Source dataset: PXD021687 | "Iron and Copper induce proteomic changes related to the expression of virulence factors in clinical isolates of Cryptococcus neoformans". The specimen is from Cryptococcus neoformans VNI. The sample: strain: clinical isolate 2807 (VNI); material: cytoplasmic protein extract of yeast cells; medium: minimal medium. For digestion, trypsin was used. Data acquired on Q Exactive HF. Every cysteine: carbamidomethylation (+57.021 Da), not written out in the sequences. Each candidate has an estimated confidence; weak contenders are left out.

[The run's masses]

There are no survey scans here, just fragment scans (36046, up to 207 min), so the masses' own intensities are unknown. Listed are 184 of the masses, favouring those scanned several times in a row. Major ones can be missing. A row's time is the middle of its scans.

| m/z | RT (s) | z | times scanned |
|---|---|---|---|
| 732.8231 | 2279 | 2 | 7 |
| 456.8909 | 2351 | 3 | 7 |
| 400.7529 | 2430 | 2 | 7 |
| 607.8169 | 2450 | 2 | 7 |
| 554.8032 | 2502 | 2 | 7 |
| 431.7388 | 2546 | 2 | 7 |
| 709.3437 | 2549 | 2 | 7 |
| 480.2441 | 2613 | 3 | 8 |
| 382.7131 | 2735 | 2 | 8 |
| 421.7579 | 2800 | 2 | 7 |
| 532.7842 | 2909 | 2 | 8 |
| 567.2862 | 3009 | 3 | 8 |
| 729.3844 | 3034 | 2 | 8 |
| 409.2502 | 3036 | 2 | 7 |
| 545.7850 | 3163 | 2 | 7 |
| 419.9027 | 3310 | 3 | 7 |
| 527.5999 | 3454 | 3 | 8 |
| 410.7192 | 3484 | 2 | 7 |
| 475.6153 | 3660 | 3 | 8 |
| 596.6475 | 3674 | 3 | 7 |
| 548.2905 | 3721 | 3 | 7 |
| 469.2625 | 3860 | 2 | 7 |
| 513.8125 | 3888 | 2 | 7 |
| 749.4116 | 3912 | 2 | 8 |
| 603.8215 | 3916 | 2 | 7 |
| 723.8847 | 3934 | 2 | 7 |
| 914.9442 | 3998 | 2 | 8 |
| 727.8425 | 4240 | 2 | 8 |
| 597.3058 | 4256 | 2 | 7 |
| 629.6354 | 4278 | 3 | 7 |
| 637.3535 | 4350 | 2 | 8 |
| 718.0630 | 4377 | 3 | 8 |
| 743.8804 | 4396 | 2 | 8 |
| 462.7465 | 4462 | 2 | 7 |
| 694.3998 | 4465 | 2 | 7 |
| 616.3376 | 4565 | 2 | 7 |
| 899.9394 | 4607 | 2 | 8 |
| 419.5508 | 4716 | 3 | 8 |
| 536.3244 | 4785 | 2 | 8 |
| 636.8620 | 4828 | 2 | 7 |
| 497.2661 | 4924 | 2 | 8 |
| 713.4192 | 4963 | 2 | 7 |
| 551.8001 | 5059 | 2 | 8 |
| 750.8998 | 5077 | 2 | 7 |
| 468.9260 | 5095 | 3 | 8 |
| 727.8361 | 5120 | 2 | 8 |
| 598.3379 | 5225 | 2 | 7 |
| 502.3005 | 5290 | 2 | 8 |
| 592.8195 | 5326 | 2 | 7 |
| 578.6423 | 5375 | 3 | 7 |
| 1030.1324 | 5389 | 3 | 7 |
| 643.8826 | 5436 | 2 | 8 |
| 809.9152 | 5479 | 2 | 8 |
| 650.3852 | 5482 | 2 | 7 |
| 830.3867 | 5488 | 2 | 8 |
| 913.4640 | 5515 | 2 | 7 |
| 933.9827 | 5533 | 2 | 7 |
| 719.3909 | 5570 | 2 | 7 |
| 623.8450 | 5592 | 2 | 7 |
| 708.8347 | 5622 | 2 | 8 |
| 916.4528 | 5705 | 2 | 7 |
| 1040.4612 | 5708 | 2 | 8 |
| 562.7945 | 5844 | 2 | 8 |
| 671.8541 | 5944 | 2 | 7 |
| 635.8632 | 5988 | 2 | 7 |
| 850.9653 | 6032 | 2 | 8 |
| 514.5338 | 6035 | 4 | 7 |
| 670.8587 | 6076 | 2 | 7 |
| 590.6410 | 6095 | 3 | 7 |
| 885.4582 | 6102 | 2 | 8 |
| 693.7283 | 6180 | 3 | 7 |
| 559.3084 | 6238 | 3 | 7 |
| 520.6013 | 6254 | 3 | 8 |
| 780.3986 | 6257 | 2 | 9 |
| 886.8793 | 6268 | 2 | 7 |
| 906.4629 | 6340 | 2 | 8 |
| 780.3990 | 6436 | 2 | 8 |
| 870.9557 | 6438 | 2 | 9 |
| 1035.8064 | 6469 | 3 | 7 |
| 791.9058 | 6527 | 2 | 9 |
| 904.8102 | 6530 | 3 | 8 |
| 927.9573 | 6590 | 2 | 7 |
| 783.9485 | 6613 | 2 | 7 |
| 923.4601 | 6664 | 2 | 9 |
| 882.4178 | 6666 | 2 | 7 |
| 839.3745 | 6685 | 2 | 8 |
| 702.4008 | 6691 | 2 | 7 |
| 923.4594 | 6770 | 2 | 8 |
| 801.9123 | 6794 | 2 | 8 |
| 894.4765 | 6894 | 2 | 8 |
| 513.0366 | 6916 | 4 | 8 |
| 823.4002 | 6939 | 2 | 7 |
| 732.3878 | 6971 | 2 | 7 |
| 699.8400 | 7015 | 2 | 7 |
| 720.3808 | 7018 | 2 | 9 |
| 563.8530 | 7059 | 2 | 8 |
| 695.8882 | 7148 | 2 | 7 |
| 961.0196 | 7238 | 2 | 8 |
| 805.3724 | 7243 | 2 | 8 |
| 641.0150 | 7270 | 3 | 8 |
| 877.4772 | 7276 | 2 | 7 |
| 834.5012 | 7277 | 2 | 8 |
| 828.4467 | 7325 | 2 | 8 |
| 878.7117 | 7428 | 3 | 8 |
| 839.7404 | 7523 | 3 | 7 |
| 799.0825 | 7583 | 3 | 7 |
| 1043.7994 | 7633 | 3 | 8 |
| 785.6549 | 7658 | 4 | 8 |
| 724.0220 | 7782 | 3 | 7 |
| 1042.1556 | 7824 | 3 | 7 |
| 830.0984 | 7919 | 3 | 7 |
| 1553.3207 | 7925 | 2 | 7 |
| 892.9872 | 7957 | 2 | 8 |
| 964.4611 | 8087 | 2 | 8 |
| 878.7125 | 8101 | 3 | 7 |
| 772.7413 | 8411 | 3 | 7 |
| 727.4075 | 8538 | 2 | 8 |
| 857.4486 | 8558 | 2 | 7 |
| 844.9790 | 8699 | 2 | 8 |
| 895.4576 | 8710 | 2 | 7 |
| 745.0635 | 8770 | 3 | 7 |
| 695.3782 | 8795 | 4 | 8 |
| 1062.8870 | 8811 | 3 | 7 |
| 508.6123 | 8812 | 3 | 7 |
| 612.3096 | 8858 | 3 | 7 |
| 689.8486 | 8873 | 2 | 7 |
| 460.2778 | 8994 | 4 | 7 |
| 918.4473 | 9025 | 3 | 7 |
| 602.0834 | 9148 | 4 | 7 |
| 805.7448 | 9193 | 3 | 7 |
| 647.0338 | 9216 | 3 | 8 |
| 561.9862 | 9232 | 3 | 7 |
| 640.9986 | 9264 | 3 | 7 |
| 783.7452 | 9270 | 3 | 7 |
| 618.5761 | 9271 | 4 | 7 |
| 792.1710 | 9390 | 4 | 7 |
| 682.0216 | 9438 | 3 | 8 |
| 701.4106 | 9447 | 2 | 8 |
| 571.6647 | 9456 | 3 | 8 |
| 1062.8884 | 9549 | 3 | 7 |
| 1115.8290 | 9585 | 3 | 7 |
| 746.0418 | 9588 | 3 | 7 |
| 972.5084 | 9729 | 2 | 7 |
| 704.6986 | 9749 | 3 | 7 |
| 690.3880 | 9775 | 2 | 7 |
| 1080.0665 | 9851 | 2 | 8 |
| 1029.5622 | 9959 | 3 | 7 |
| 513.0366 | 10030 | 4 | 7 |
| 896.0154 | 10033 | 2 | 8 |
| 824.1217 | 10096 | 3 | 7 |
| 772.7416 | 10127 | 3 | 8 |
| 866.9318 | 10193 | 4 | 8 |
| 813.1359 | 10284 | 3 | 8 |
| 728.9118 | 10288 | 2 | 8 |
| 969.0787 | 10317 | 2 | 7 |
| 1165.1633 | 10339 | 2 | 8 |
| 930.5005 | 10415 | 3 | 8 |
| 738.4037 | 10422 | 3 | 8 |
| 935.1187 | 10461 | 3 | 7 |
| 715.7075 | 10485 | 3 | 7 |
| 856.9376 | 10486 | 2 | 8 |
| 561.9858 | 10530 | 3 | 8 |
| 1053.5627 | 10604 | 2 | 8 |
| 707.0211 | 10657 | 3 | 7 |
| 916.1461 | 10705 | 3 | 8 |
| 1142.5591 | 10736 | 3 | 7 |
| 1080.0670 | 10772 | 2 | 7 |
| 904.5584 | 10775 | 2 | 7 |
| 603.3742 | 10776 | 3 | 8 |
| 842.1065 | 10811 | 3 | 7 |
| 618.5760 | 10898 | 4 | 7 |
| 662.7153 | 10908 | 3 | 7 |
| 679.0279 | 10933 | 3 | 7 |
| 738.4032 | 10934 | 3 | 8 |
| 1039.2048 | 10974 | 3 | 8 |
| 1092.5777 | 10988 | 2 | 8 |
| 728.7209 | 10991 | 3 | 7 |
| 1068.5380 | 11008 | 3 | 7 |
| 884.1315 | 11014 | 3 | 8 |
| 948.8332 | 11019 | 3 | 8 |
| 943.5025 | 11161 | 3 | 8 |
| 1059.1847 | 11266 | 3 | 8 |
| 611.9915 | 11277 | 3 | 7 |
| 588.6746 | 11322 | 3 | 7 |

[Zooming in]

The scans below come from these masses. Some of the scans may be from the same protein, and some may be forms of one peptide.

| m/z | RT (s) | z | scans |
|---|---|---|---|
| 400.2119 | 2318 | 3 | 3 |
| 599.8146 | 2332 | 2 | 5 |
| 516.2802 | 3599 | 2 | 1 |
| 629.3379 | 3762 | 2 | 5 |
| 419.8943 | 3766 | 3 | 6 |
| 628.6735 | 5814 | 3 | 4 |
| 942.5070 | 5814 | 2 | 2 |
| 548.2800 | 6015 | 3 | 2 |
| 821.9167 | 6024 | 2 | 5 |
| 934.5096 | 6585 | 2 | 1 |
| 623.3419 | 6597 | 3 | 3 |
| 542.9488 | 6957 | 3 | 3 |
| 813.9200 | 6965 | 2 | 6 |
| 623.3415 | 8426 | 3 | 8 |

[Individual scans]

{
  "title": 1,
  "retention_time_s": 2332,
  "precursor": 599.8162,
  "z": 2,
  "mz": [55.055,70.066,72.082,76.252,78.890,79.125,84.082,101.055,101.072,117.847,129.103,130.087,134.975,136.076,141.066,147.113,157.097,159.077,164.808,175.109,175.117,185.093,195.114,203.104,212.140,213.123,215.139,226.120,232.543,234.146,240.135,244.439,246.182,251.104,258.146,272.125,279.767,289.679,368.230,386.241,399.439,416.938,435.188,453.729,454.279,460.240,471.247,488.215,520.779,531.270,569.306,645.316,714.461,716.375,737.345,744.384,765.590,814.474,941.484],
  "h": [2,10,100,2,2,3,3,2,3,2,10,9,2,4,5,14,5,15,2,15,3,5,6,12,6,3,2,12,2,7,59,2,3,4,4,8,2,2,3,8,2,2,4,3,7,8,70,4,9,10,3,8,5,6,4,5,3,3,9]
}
Peptide candidates:
1) GTVPQFDHAVK, probability 0.99
Explained peaks: 147.11 (y1), 246.18 (y2), 454.28 (y4), 569.31 (y5), 716.38 (y6), 941.48 (y8), 471.25 (y8^2), 520.78 (y9^2), 159.08 (b2), 258.15 (b3), 129.10 (y1-H2O), 130.09 (y1-NH3), 141.07 (b2-H2O), 240.14 (b3-H2O), 226.12 (PQ internal), 488.22 (PQFD internal), 70.07 (immonium P), 72.08 (immonium V), 84.08 (immonium K-NH3), 101.07 (immonium Q)

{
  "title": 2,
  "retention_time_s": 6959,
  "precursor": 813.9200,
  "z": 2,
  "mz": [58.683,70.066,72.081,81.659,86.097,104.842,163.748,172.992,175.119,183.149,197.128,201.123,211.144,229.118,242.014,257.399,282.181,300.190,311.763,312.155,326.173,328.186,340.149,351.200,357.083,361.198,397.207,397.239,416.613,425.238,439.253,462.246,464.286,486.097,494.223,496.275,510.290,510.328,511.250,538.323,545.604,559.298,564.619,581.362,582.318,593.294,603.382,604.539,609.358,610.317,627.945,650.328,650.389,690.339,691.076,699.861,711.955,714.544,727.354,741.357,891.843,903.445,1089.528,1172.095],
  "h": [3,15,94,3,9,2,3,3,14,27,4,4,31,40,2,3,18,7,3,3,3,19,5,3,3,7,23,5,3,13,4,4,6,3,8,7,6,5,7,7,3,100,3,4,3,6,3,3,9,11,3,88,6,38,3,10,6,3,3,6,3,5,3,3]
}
Peptide candidates:
1) LDVPLADNVMPTWR, probability 0.99
Explained peaks: 175.12 (y1), 361.20 (y2), 462.25 (y3), 559.30 (y4), 690.34 (y5), 903.45 (y7), 650.33 (y11^2), 699.86 (y12^2), 229.12 (b2), 328.19 (b3), 425.24 (b4), 538.32 (b5), 609.36 (b6), 593.29 (y10-NH3^2), 201.12 (a2), 300.19 (a3), 510.33 (a5), 581.36 (a6), 183.15 (PL-CO internal), 197.13 (VP internal), 211.14 (PL internal), 282.18 (PLA internal), 312.16 (DVP internal), 397.21 (PLAD internal), 511.25 (PLADN internal), 610.32 (PLADNV internal), 70.07 (immonium P), 72.08 (immonium V), 86.10 (immonium L/I)

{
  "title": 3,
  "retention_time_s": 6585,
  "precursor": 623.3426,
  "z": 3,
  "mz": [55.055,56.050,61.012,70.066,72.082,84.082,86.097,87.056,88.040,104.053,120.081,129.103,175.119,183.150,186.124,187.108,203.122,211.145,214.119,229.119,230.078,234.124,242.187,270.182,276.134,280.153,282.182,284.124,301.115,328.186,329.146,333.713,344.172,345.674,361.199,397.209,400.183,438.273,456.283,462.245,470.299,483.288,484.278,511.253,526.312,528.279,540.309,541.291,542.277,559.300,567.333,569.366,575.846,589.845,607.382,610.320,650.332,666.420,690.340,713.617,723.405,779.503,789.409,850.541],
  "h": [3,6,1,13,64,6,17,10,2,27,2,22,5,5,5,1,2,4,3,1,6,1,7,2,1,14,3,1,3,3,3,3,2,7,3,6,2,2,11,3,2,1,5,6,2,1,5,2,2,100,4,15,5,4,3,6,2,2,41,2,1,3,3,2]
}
Compared with scan 2, this peptide measures about 241.18 Da heavier. Recurring here: scan 2's y1, y2, y3, y4, y5 and y11^2. Moved by the same mass: that scan's b2 to 470.30 (b4 here), b3 to 569.37 (b5 here), b4 to 666.42 (b6 here), b5 to 779.50 (b7 here), b6 to 850.54 (b8 here).
Peptide candidates:
1) IKLDVPLADNVMPTWR, probability 0.99
Explained peaks: 175.12 (y1), 361.20 (y2), 462.25 (y3), 559.30 (y4), 280.15 (y4^2), 690.34 (y5), 345.67 (y5^2), 789.41 (y6), 650.33 (y11^2), 242.19 (b2), 470.30 (b4), 569.37 (b5), 666.42 (b6), 333.71 (b6^2), 779.50 (b7), 850.54 (b8), 483.29 (b9^2), 540.31 (b10^2), 589.85 (b11^2), 344.17 (y2-NH3), 541.29 (y4-H2O), 542.28 (y4-NH3), 183.15 (PL-CO internal), 186.12 (NV-CO internal), 211.15 (PL internal), 214.12 (NV internal), 229.12 (LD internal), 230.08 (DN internal), 282.18 (PLA internal), 301.12 (ADN internal), 328.19 (LDV internal), 329.15 (DNV internal), 397.21 (PLAD internal), 400.18 (ADNV internal), 456.28 (KLDV internal), 511.25 (PLADN internal), 610.32 (PLADNV internal), 70.07 (immonium P), 72.08 (immonium V), 84.08 (immonium K-NH3), 86.10 (immonium L/I), 87.06 (immonium N), 88.04 (immonium D), 104.05 (immonium M)

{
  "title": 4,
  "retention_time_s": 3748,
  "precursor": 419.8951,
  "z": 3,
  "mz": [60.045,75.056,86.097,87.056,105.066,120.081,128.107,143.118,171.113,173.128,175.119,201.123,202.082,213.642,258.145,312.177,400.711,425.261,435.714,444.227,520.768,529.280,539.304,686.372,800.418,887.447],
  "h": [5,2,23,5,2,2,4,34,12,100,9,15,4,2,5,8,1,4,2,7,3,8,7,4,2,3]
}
Peptide candidates:
1) SIGISNFNIHR, probability 0.99
Explained peaks: 175.12 (y1), 312.18 (y2), 425.26 (y3), 539.30 (y4), 686.37 (y5), 800.42 (y6), 400.71 (y6^2), 887.45 (y7), 444.23 (y7^2), 529.28 (y9^2), 201.12 (b2), 258.15 (b3), 435.71 (y7-NH3^2), 520.77 (y9-NH3^2), 60.05 (a1), 173.13 (a2), 143.12 (IG-CO internal), 171.11 (IG internal), 202.08 (SN internal), 86.10 (immonium L/I), 87.06 (immonium N), 120.08 (immonium F)

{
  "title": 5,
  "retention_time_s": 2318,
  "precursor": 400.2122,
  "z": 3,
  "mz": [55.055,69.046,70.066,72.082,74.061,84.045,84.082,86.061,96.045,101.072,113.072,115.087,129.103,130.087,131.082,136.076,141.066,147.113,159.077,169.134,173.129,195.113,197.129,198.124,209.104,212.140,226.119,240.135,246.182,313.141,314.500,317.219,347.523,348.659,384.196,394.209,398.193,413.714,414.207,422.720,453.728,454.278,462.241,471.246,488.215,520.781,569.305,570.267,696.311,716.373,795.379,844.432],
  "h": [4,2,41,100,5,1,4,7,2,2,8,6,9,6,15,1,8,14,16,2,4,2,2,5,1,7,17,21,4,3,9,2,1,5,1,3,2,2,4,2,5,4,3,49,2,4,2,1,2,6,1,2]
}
Same neutral mass as scan 1, in a different charge state and at about the same time. The peaks in common include that scan's b2, y1, y2, y4, y5, y6, y8^2 and y9^2.
Peptide candidates:
1) GTVPQFDHAVK, probability 0.99
Explained peaks: 147.11 (y1), 74.06 (y1^2), 246.18 (y2), 317.22 (y3), 454.28 (y4), 569.31 (y5), 716.37 (y6), 844.43 (y7), 422.72 (y7^2), 471.25 (y8^2), 314.50 (y8^3), 520.78 (y9^2), 347.52 (y9^3), 159.08 (b2), 129.10 (y1-H2O), 130.09 (y1-NH3), 413.71 (y7-H2O^2), 414.21 (y7-NH3^2), 462.24 (y8-H2O^2), 141.07 (b2-H2O), 240.14 (b3-H2O), 131.08 (a2), 394.21 (prec-H2O^3), 169.13 (VP-CO internal), 197.13 (VP internal), 198.12 (PQ-CO internal), 209.10 (HA internal), 226.12 (PQ internal), 488.22 (PQFD internal), 696.31 (PQFDHA internal), 70.07 (immonium P), 72.08 (immonium V), 84.05 (immonium Q-NH3), 84.08 (immonium K-NH3), 101.07 (immonium Q)

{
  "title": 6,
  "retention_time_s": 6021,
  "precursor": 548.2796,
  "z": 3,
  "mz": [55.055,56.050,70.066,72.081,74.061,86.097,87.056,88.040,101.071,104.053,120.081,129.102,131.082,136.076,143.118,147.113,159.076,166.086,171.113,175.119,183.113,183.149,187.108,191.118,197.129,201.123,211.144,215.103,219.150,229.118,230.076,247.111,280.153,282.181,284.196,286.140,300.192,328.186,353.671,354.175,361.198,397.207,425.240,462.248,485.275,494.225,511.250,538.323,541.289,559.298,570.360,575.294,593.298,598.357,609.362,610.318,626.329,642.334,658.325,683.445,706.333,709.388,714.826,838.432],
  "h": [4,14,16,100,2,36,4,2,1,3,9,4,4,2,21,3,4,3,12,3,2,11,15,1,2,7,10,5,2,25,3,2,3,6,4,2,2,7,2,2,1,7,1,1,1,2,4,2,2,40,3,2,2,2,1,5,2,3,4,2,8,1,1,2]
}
Relative to scan 2, the neutral mass is about 15.99 Da heavier. Shared peaks include that scan's b3, b4, b5, b6, y1, y2, y3 and y4. Shifted by that mass, divided by the ion's charge: that scan's y5 to 706.33, y11^2 to 658.33.
Peptide candidates:
1) LDVPLADNVM(ox)PTWR, probability 0.99
Explained peaks: 175.12 (y1), 361.20 (y2), 462.25 (y3), 559.30 (y4), 280.15 (y4^2), 706.33 (y5), 353.67 (y5^2), 658.33 (y11^2), 229.12 (b2), 328.19 (b3), 425.24 (b4), 538.32 (b5), 609.36 (b6), 838.43 (b8), 541.29 (y4-H2O), 642.33 (y5-CH4SO), 626.33 (y11-CH4SO^2), 201.12 (a2), 300.19 (a3), 183.15 (PL-CO internal), 187.11 (DV-CO internal), 197.13 (VP internal), 211.14 (PL internal), 215.10 (DV internal), 230.08 (DN internal), 247.11 (VM(ox) internal), 282.18 (PLA internal), 397.21 (PLAD internal), 511.25 (PLADN internal), 610.32 (PLADNV internal), 70.07 (immonium P), 72.08 (immonium V), 74.06 (immonium T), 86.10 (immonium L/I), 87.06 (immonium N), 88.04 (immonium D), 104.05 (immonium M)

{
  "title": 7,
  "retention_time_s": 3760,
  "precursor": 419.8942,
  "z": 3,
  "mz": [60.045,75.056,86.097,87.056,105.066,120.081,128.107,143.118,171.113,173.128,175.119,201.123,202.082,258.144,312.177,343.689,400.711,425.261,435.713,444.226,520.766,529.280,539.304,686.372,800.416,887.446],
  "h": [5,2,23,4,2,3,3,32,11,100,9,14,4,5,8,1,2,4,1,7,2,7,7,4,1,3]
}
Same precursor as scan 4 and at about the same time. Recurring here: that scan's y3, y4, y5, y6, y6^2, y7, y7^2 and y9^2.
Peptide candidates:
1) SIGISNFNIHR, probability 0.99
Explained peaks: 175.12 (y1), 312.18 (y2), 425.26 (y3), 539.30 (y4), 686.37 (y5), 343.69 (y5^2), 800.42 (y6), 400.71 (y6^2), 887.45 (y7), 444.23 (y7^2), 529.28 (y9^2), 201.12 (b2), 258.14 (b3), 435.71 (y7-NH3^2), 520.77 (y9-NH3^2), 60.05 (a1), 173.13 (a2), 143.12 (IG-CO internal), 171.11 (IG internal), 202.08 (SN internal), 86.10 (immonium L/I), 87.06 (immonium N), 120.08 (immonium F)

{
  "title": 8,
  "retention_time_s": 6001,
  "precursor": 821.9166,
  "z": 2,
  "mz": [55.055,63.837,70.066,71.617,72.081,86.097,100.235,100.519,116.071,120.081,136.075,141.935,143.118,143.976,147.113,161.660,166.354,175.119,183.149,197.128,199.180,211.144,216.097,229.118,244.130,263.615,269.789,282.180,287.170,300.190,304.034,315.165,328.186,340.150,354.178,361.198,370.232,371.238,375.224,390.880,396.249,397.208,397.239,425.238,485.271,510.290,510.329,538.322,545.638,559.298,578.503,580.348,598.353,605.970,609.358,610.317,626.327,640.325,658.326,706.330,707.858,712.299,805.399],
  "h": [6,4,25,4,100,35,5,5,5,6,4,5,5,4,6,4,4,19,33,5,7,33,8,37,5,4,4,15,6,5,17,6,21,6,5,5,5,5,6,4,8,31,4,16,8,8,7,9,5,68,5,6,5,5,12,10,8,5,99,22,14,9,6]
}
Same neutral mass as scan 6, at another charge and at about the same time. The peaks in common include that scan's b4, b5, b6, y1, y2, y4, y5 and y11^2.
Peptide candidates:
1) LDVPLADNVM(ox)PTWR, probability 0.99
Explained peaks: 175.12 (y1), 361.20 (y2), 559.30 (y4), 706.33 (y5), 805.40 (y6), 658.33 (y11^2), 707.86 (y12^2), 229.12 (b2), 328.19 (b3), 425.24 (b4), 538.32 (b5), 609.36 (b6), 626.33 (y11-CH4SO^2), 300.19 (a3), 510.33 (a5), 183.15 (PL-CO internal), 197.13 (VP internal), 211.14 (PL internal), 282.18 (PLA internal), 397.21 (PLAD internal), 610.32 (PLADNV internal), 70.07 (immonium P), 72.08 (immonium V), 86.10 (immonium L/I)

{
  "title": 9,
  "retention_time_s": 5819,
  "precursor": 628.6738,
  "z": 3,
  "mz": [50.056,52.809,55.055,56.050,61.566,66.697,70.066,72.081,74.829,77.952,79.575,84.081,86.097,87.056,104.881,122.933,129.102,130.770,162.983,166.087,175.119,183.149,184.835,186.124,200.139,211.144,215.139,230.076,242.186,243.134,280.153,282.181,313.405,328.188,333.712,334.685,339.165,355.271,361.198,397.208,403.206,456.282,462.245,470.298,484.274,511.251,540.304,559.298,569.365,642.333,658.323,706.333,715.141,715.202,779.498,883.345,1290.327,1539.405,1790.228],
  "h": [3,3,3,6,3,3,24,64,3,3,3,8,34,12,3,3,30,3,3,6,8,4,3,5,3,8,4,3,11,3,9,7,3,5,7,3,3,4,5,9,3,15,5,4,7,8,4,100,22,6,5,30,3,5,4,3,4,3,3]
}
Relative to scan 3, this peptide measures about 15.99 Da heavier. The peaks in common include scan 3's b6^2, b7, b10^2, y1, y2, y3, y4 and y4^2. Shifted by that mass, divided by the ion's charge: scan 3's y5 to 706.33, y11^2 to 658.32.
Peptide candidates:
1) IKLDVPLADNVM(ox)PTWR, probability 0.99
Explained peaks: 175.12 (y1), 361.20 (y2), 462.25 (y3), 559.30 (y4), 280.15 (y4^2), 706.33 (y5), 403.21 (y6^2), 658.32 (y11^2), 242.19 (b2), 355.27 (b3), 470.30 (b4), 569.37 (b5), 333.71 (b6^2), 779.50 (b7), 540.30 (b10^2), 642.33 (y5-CH4SO), 183.15 (PL-CO internal), 211.14 (PL internal), 230.08 (DN internal), 282.18 (PLA internal), 328.19 (LDV internal), 397.21 (PLAD internal), 456.28 (KLDV internal), 511.25 (PLADN internal), 70.07 (immonium P), 72.08 (immonium V), 84.08 (immonium K-NH3), 86.10 (immonium L/I), 87.06 (immonium N)

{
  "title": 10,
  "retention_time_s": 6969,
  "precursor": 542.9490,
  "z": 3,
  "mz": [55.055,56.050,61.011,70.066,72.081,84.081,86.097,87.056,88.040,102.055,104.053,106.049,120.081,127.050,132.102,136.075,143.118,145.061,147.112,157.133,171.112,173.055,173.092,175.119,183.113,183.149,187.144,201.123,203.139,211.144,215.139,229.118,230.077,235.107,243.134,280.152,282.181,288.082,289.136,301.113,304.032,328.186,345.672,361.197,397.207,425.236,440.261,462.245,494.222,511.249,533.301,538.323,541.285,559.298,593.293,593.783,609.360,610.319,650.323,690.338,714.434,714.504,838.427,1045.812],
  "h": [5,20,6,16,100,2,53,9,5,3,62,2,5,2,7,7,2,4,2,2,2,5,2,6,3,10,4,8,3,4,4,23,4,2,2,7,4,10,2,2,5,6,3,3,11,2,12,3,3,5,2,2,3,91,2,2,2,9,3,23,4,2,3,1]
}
Same neutral mass as scan 2, at another charge and at about the same time. The peaks in common include scan 2's b5, b6, y1, y2, y3, y4, y5 and y11^2.
Peptide candidates:
1) LDVPLADNVMPTWR, probability 0.99
Explained peaks: 175.12 (y1), 361.20 (y2), 462.25 (y3), 559.30 (y4), 280.15 (y4^2), 690.34 (y5), 345.67 (y5^2), 650.32 (y11^2), 229.12 (b2), 328.19 (b3), 425.24 (b4), 538.32 (b5), 609.36 (b6), 838.43 (b8), 541.29 (y4-H2O), 593.29 (y10-NH3^2), 201.12 (a2), 183.15 (PL-CO internal), 211.14 (PL internal), 230.08 (DN internal), 282.18 (PLA internal), 301.11 (ADN internal), 397.21 (PLAD internal), 511.25 (PLADN internal), 610.32 (PLADNV internal), 70.07 (immonium P), 72.08 (immonium V), 86.10 (immonium L/I), 87.06 (immonium N), 88.04 (immonium D), 104.05 (immonium M)

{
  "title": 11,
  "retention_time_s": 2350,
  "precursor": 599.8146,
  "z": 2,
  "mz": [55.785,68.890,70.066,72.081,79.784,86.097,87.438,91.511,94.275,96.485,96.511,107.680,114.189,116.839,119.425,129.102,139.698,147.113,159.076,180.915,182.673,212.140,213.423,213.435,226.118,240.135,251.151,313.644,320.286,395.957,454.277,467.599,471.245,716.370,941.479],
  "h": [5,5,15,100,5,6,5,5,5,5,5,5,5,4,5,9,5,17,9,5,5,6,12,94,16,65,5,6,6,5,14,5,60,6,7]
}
Same neutral mass as scan 5, at another charge. The peaks in common include scan 5's b2, y1, y4, y6 and y8^2.
Peptide candidates:
1) GTVPQFDHAVK, probability 0.99
Explained peaks: 147.11 (y1), 454.28 (y4), 716.37 (y6), 941.48 (y8), 471.25 (y8^2), 159.08 (b2), 129.10 (y1-H2O), 240.14 (b3-H2O), 226.12 (PQ internal), 70.07 (immonium P), 72.08 (immonium V)

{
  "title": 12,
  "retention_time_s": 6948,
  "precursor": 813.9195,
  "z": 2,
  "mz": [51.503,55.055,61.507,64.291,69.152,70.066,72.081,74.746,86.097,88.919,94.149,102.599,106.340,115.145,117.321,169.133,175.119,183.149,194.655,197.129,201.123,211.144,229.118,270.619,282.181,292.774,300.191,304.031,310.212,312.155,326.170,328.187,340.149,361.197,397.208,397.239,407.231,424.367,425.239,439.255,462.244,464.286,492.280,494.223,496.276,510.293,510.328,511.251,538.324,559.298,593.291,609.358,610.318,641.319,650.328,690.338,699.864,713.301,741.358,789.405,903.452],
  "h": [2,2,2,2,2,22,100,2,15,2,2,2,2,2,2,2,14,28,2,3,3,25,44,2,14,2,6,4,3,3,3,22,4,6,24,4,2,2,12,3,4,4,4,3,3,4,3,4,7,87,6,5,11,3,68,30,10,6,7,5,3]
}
Same neutral mass as scan 10, at another charge and at about the same time. Recurring here: that scan's b5, b6, y1, y2, y3, y4, y5 and y11^2.
Peptide candidates:
1) LDVPLADNVMPTWR, probability 0.99
Explained peaks: 175.12 (y1), 361.20 (y2), 462.24 (y3), 559.30 (y4), 690.34 (y5), 789.41 (y6), 903.45 (y7), 650.33 (y11^2), 699.86 (y12^2), 229.12 (b2), 328.19 (b3), 425.24 (b4), 538.32 (b5), 609.36 (b6), 593.29 (y10-NH3^2), 641.32 (y11-H2O^2), 407.23 (b4-H2O), 201.12 (a2), 300.19 (a3), 510.33 (a5), 169.13 (VP-CO internal), 183.15 (PL-CO internal), 197.13 (VP internal), 211.14 (PL internal), 282.18 (PLA internal), 310.21 (VPL internal), 312.16 (DVP internal), 397.21 (PLAD internal), 511.25 (PLADN internal), 610.32 (PLADNV internal), 70.07 (immonium P), 72.08 (immonium V), 86.10 (immonium L/I)

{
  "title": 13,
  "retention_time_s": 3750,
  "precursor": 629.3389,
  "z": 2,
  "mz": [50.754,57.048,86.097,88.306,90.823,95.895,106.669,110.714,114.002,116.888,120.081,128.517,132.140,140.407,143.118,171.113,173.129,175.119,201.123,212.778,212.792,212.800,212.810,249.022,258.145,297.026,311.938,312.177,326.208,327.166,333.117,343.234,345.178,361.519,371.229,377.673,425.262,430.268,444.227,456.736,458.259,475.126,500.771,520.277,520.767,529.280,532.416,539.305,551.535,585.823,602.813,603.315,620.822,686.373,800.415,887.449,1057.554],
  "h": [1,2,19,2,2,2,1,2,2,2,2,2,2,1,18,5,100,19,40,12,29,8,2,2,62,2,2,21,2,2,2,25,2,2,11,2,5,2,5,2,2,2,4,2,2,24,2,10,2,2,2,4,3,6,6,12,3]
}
Same neutral mass as scan 4, at another charge and at about the same time. Recurring here: scan 4's y2, y3, y4, y5, y6, y7, y7^2 and y9^2.
Peptide candidates:
1) SIGISNFNIHR, probability 0.99
Explained peaks: 175.12 (y1), 312.18 (y2), 425.26 (y3), 539.31 (y4), 686.37 (y5), 800.42 (y6), 887.45 (y7), 444.23 (y7^2), 500.77 (y8^2), 1057.55 (y9), 529.28 (y9^2), 585.82 (y10^2), 201.12 (b2), 258.15 (b3), 371.23 (b4), 458.26 (b5), 520.28 (y9-H2O^2), 520.77 (y9-NH3^2), 173.13 (a2), 343.23 (a4), 430.27 (a5), 620.82 (prec-NH3^2), 143.12 (IG-CO internal), 171.11 (IG internal), 86.10 (immonium L/I), 120.08 (immonium F)

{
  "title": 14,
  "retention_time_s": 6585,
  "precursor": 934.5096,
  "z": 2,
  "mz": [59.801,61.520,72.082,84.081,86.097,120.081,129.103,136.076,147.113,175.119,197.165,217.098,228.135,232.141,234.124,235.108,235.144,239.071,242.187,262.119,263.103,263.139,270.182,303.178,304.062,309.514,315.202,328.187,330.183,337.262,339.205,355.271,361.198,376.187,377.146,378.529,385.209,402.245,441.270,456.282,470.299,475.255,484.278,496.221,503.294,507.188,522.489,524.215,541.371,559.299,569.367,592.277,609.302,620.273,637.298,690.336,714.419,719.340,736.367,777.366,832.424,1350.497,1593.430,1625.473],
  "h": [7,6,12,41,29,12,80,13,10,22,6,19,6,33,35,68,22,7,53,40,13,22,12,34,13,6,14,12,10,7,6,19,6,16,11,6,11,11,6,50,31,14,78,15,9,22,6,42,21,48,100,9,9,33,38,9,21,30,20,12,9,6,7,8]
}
The same neutral mass as scan 3, at another charge and at about the same time. Recurring here: that scan's b2, b4, b5, y1, y2, y4 and y5.
Peptide candidates:
1) IKLDVPLADNVMPTWR, probability 0.99
Explained peaks: 175.12 (y1), 361.20 (y2), 559.30 (y4), 690.34 (y5), 242.19 (b2), 355.27 (b3), 470.30 (b4), 569.37 (b5), 337.26 (b3-H2O), 541.37 (a5), 328.19 (LDV internal), 456.28 (KLDV internal), 72.08 (immonium V), 84.08 (immonium K-NH3), 86.10 (immonium L/I)
Probable co-eluting peptide: NFDFIVLGGGAGGCTVAGR, charge 2, m/z 934.46; its peaks: 232.14 (y2), 262.12 (b2), 303.18 (y3), 377.15 (b3), 402.25 (y4), 503.29 (y5), 524.22 (b4), 637.30 (b5), 736.37 (b6), 777.37 (y8)

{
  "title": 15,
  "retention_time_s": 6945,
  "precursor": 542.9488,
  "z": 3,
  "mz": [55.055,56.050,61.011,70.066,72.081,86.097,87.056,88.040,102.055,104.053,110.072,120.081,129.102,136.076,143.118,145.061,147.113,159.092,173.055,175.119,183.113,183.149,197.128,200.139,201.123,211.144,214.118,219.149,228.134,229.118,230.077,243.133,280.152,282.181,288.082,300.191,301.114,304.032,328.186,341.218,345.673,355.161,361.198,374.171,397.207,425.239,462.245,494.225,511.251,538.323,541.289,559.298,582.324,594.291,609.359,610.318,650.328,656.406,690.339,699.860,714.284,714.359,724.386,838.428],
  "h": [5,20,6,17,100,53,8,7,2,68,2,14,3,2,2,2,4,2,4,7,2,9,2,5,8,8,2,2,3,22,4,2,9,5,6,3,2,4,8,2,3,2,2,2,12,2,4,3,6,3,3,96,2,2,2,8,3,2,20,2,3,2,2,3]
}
The same neutral mass as scan 12, at another charge and at about the same time. Shared peaks include that scan's b6, y1, y2, y3, y4, y5, y11^2 and y12^2.
Peptide candidates:
1) LDVPLADNVMPTWR, probability 0.99
Explained peaks: 175.12 (y1), 361.20 (y2), 462.25 (y3), 559.30 (y4), 280.15 (y4^2), 690.34 (y5), 345.67 (y5^2), 650.33 (y11^2), 699.86 (y12^2), 229.12 (b2), 328.19 (b3), 425.24 (b4), 538.32 (b5), 609.36 (b6), 724.39 (b7), 838.43 (b8), 541.29 (y4-H2O), 201.12 (a2), 300.19 (a3), 183.15 (PL-CO internal), 197.13 (VP internal), 211.14 (PL internal), 214.12 (NV internal), 230.08 (DN internal), 282.18 (PLA internal), 301.11 (ADN internal), 397.21 (PLAD internal), 511.25 (PLADN internal), 610.32 (PLADNV internal), 70.07 (immonium P), 72.08 (immonium V), 86.10 (immonium L/I), 87.06 (immonium N), 88.04 (immonium D), 104.05 (immonium M), 159.09 (immonium W)

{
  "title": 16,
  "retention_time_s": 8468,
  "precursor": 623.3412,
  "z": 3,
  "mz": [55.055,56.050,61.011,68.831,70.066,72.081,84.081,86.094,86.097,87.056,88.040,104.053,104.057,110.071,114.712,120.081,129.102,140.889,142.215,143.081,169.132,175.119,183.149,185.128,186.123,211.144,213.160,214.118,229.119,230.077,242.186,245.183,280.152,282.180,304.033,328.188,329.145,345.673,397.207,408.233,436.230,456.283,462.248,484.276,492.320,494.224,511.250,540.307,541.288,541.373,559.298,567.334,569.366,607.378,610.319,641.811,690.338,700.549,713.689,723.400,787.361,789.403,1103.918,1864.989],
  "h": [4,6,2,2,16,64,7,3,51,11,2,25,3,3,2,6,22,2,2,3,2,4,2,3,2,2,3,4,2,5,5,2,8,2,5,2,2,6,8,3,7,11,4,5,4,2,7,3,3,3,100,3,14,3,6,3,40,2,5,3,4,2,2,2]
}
Same neutral mass as scan 14, at another charge, but 31 min later. The peaks in common include that scan's b2, b5, y1, y4 and y5.
Peptide candidates:
1) IKLDVPLADNVMPTWR, probability 0.90
Explained peaks: 175.12 (y1), 462.25 (y3), 559.30 (y4), 280.15 (y4^2), 690.34 (y5), 345.67 (y5^2), 789.40 (y6), 242.19 (b2), 569.37 (b5), 540.31 (b10^2), 541.29 (y4-H2O), 641.81 (y11-NH3^2), 169.13 (b3-H2O^2), 541.37 (a5), 183.15 (PL-CO internal), 185.13 (LA internal), 186.12 (NV-CO internal), 211.14 (PL internal), 214.12 (NV internal), 229.12 (LD internal), 230.08 (DN internal), 282.18 (PLA internal), 328.19 (LDV internal), 329.15 (DNV internal), 397.21 (PLAD internal), 456.28 (KLDV internal), 511.25 (PLADN internal), 610.32 (PLADNV internal), 70.07 (immonium P), 72.08 (immonium V), 84.08 (immonium K-NH3), 86.10 (immonium L/I), 87.06 (immonium N), 88.04 (immonium D), 104.05 (immonium M)

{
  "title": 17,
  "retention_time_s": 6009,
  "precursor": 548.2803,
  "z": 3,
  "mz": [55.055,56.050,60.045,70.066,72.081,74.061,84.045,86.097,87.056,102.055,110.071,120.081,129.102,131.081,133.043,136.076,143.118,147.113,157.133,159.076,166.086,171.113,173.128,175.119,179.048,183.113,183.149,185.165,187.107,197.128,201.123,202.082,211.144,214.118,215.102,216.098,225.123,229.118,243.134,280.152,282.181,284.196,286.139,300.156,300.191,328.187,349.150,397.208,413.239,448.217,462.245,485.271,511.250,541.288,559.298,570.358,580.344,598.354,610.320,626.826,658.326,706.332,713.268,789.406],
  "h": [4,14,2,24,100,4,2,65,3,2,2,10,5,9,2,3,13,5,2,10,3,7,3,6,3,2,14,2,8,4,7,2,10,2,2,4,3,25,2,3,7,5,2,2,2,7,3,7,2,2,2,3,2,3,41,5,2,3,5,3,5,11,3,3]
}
The same neutral mass as scan 8, in a different charge state and at about the same time. Recurring here: that scan's b2, b3, y1, y4, y5 and y11^2.
Peptide candidates:
1) LDVPLADNVM(ox)PTWR, probability 0.90
Explained peaks: 175.12 (y1), 462.25 (y3), 559.30 (y4), 280.15 (y4^2), 706.33 (y5), 658.33 (y11^2), 229.12 (b2), 328.19 (b3), 541.29 (y4-H2O), 201.12 (a2), 300.19 (a3), 183.15 (PL-CO internal), 187.11 (DV-CO internal), 197.13 (VP internal), 211.14 (PL internal), 214.12 (NV internal), 215.10 (DV internal), 282.18 (PLA internal), 300.16 (LAD internal), 397.21 (PLAD internal), 511.25 (PLADN internal), 610.32 (PLADNV internal), 70.07 (immonium P), 72.08 (immonium V), 74.06 (immonium T), 86.10 (immonium L/I), 87.06 (immonium N)

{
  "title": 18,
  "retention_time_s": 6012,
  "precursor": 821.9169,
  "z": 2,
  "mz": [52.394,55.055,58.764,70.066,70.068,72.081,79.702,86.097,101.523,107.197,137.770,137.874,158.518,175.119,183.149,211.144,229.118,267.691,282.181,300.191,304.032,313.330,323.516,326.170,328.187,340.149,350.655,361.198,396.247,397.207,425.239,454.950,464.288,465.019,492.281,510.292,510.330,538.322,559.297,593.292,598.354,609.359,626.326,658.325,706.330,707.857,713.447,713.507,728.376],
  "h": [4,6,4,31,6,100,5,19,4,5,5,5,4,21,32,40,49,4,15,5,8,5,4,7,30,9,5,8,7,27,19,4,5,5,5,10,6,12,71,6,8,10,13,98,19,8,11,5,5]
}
The same neutral mass as scan 17, at another charge and at about the same time. Shared peaks include scan 17's b2, b3, y1, y4, y5 and y11^2.
Peptide candidates:
1) LDVPLADNVM(ox)PTWR, probability 0.99
Explained peaks: 175.12 (y1), 361.20 (y2), 559.30 (y4), 706.33 (y5), 658.33 (y11^2), 707.86 (y12^2), 229.12 (b2), 328.19 (b3), 425.24 (b4), 538.32 (b5), 609.36 (b6), 626.33 (y11-CH4SO^2), 300.19 (a3), 510.33 (a5), 183.15 (PL-CO internal), 211.14 (PL internal), 282.18 (PLA internal), 397.21 (PLAD internal), 70.07 (immonium P), 72.08 (immonium V), 86.10 (immonium L/I)

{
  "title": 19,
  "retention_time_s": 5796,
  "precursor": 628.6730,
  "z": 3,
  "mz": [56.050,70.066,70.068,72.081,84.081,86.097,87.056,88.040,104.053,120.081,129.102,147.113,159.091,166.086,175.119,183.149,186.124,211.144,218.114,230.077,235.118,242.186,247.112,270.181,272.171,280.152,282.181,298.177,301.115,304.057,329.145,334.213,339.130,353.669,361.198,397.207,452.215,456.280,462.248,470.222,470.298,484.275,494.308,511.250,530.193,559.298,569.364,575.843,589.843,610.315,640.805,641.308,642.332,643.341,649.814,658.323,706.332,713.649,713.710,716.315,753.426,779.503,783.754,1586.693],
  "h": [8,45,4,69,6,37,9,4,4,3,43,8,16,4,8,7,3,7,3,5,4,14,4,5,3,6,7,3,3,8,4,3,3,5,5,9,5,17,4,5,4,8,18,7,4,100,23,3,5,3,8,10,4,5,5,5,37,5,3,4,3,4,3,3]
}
The same precursor as scan 9 and at about the same time. The peaks in common include scan 9's b7, y1, y2, y3, y4, y4^2, y5 and y11^2.
Peptide candidates:
1) IKLDVPLADNVM(ox)PTWR, probability 0.99
Explained peaks: 175.12 (y1), 361.20 (y2), 462.25 (y3), 559.30 (y4), 280.15 (y4^2), 706.33 (y5), 353.67 (y5^2), 658.32 (y11^2), 242.19 (b2), 470.30 (b4), 569.36 (b5), 779.50 (b7), 589.84 (b11^2), 642.33 (y5-CH4SO), 649.81 (y11-NH3^2), 183.15 (PL-CO internal), 211.14 (PL internal), 230.08 (DN internal), 247.11 (VM(ox) internal), 282.18 (PLA internal), 301.12 (ADN internal), 329.15 (DNV internal), 397.21 (PLAD internal), 456.28 (KLDV internal), 511.25 (PLADN internal), 610.32 (PLADNV internal), 70.07 (immonium P), 72.08 (immonium V), 84.08 (immonium K-NH3), 86.10 (immonium L/I), 87.06 (immonium N), 88.04 (immonium D), 104.05 (immonium M), 159.09 (immonium W)

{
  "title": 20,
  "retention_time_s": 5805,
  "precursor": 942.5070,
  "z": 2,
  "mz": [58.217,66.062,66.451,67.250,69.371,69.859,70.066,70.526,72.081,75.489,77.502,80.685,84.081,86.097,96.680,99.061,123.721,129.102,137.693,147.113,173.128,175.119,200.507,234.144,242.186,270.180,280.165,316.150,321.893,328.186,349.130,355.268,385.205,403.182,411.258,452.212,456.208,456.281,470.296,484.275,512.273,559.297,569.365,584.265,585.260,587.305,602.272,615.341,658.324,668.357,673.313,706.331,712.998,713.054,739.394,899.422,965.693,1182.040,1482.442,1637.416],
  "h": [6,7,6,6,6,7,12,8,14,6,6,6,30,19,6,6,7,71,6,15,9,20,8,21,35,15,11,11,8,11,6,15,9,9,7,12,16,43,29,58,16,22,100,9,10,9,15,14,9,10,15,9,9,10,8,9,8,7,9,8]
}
Same neutral mass as scan 9, in a different charge state and at about the same time. Shared peaks include scan 9's b2, b3, b4, b5, y1, y4, y5 and y11^2.
Peptide candidates:
1) IKLDVPLADNVM(ox)PTWR, probability 0.90
Explained peaks: 175.12 (y1), 559.30 (y4), 706.33 (y5), 658.32 (y11^2), 242.19 (b2), 355.27 (b3), 470.30 (b4), 569.37 (b5), 328.19 (LDV internal), 456.28 (KLDV internal), 70.07 (immonium P), 72.08 (immonium V), 84.08 (immonium K-NH3), 86.10 (immonium L/I)

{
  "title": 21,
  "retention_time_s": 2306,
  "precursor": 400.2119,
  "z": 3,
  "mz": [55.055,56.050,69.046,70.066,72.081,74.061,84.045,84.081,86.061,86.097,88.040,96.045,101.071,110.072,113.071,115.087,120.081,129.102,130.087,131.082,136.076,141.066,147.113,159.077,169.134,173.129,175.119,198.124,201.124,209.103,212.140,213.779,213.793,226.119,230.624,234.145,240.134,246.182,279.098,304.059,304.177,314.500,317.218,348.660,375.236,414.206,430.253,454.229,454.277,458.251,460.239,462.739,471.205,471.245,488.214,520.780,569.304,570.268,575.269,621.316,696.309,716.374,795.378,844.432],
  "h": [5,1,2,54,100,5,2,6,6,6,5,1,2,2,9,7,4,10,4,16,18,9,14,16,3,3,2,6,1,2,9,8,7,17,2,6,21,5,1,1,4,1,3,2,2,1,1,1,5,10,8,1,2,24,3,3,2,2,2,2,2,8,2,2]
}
The same neutral mass as scan 11, in a different charge state. Recurring here: scan 11's b2, y1, y4, y6 and y8^2.
Peptide candidates:
1) GTVPQFDHAVK, probability 0.99
Explained peaks: 147.11 (y1), 74.06 (y1^2), 246.18 (y2), 317.22 (y3), 454.28 (y4), 569.30 (y5), 716.37 (y6), 844.43 (y7), 471.25 (y8^2), 314.50 (y8^3), 520.78 (y9^2), 159.08 (b2), 129.10 (y1-H2O), 130.09 (y1-NH3), 414.21 (y7-NH3^2), 141.07 (b2-H2O), 240.13 (b3-H2O), 131.08 (a2), 173.13 (TV-CO internal), 198.12 (PQ-CO internal), 201.12 (TV internal), 209.10 (HA internal), 226.12 (PQ internal), 488.21 (PQFD internal), 696.31 (PQFDHA internal), 70.07 (immonium P), 72.08 (immonium V), 84.05 (immonium Q-NH3), 84.08 (immonium K-NH3), 88.04 (immonium D), 101.07 (immonium Q), 110.07 (immonium H), 120.08 (immonium F)

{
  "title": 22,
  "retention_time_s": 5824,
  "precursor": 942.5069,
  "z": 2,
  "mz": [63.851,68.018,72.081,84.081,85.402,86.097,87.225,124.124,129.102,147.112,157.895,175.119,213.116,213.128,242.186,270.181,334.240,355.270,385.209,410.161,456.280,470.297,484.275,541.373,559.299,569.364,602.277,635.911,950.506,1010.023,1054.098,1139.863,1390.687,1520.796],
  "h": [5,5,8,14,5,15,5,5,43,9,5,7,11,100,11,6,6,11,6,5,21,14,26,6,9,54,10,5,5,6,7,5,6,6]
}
Same precursor as scan 20 and at about the same time. Shared peaks include that scan's b2, b3, b4, b5, y1 and y4.
Peptide candidates:
1) IKLDVPLADNVM(ox)PTWR, probability 0.90
Explained peaks: 175.12 (y1), 559.30 (y4), 242.19 (b2), 355.27 (b3), 470.30 (b4), 569.36 (b5), 541.37 (a5), 456.28 (KLDV internal), 72.08 (immonium V), 84.08 (immonium K-NH3), 86.10 (immonium L/I)

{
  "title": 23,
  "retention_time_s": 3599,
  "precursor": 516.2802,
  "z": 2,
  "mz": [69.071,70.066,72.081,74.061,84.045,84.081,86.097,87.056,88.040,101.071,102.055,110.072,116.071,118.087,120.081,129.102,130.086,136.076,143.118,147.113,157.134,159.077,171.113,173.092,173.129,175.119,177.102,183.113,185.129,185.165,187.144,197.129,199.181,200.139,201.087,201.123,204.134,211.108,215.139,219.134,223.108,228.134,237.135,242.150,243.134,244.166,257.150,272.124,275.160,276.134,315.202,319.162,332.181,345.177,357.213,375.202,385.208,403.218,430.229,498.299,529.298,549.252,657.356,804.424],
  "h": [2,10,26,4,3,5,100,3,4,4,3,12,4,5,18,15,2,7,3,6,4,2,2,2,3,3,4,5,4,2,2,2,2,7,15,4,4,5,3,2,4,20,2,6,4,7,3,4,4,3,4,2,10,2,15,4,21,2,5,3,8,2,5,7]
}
Peptide candidates:
1) INFQVDAPK, probability 0.99
Explained peaks: 147.11 (y1), 244.17 (y2), 315.20 (y3), 430.23 (y4), 529.30 (y5), 657.36 (y6), 804.42 (y7), 228.13 (b2), 375.20 (b3), 129.10 (y1-H2O), 130.09 (y1-NH3), 211.11 (b2-NH3), 200.14 (a2), 276.13 (FQ internal), 70.07 (immonium P), 72.08 (immonium V), 84.05 (immonium Q-NH3), 84.08 (immonium K-NH3), 86.10 (immonium L/I), 87.06 (immonium N), 88.04 (immonium D), 101.07 (immonium Q), 120.08 (immonium F)

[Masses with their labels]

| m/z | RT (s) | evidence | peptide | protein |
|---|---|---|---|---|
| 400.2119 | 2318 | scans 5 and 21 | GTVPQFDHAVK | Alcohol dehydrogenase (NADP ) (J9VUF9) |
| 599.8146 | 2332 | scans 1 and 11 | GTVPQFDHAVK | Alcohol dehydrogenase (NADP ) (J9VUF9) |
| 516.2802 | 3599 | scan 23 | INFQVDAPK | Alcohol dehydrogenase (NADP ) (J9VUF9) |
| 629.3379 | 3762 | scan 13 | SIGISNFNIHR | Alcohol dehydrogenase (NADP ) (J9VUF9) |
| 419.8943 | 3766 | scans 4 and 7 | SIGISNFNIHR | Alcohol dehydrogenase (NADP ) (J9VUF9) |
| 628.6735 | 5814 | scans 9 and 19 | IKLDVPLADNVM(ox)PTWR | Alcohol dehydrogenase (NADP ) (J9VUF9) |
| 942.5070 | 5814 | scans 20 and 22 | IKLDVPLADNVM(ox)PTWR | Alcohol dehydrogenase (NADP ) (J9VUF9) |
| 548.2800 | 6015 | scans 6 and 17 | LDVPLADNVM(ox)PTWR | Alcohol dehydrogenase (NADP ) (J9VUF9) |
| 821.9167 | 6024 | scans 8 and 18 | LDVPLADNVM(ox)PTWR | Alcohol dehydrogenase (NADP ) (J9VUF9) |
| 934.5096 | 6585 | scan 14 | IKLDVPLADNVMPTWR | Alcohol dehydrogenase (NADP ) (J9VUF9) |
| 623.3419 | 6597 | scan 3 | IKLDVPLADNVMPTWR | Alcohol dehydrogenase (NADP ) (J9VUF9) |
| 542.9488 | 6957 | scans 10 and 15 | LDVPLADNVMPTWR | Alcohol dehydrogenase (NADP ) (J9VUF9) |
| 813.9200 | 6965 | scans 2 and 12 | LDVPLADNVMPTWR | Alcohol dehydrogenase (NADP ) (J9VUF9) |
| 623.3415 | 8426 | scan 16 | IKLDVPLADNVMPTWR | Alcohol dehydrogenase (NADP ) (J9VUF9) |

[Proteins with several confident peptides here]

- Scans 1, 2, 3, 4, 5, 6, 7, 8, 9, 10, 11, 12, 13, 14, 15, 16, 17, 18, 19, 20, 21, 22 and 23: 5 peptides of Alcohol dehydrogenase (NADP ) (CNAG_01896, J9VUF9). These scans cover residues 112-131, 137-152 and 165-175 of its 333 residues.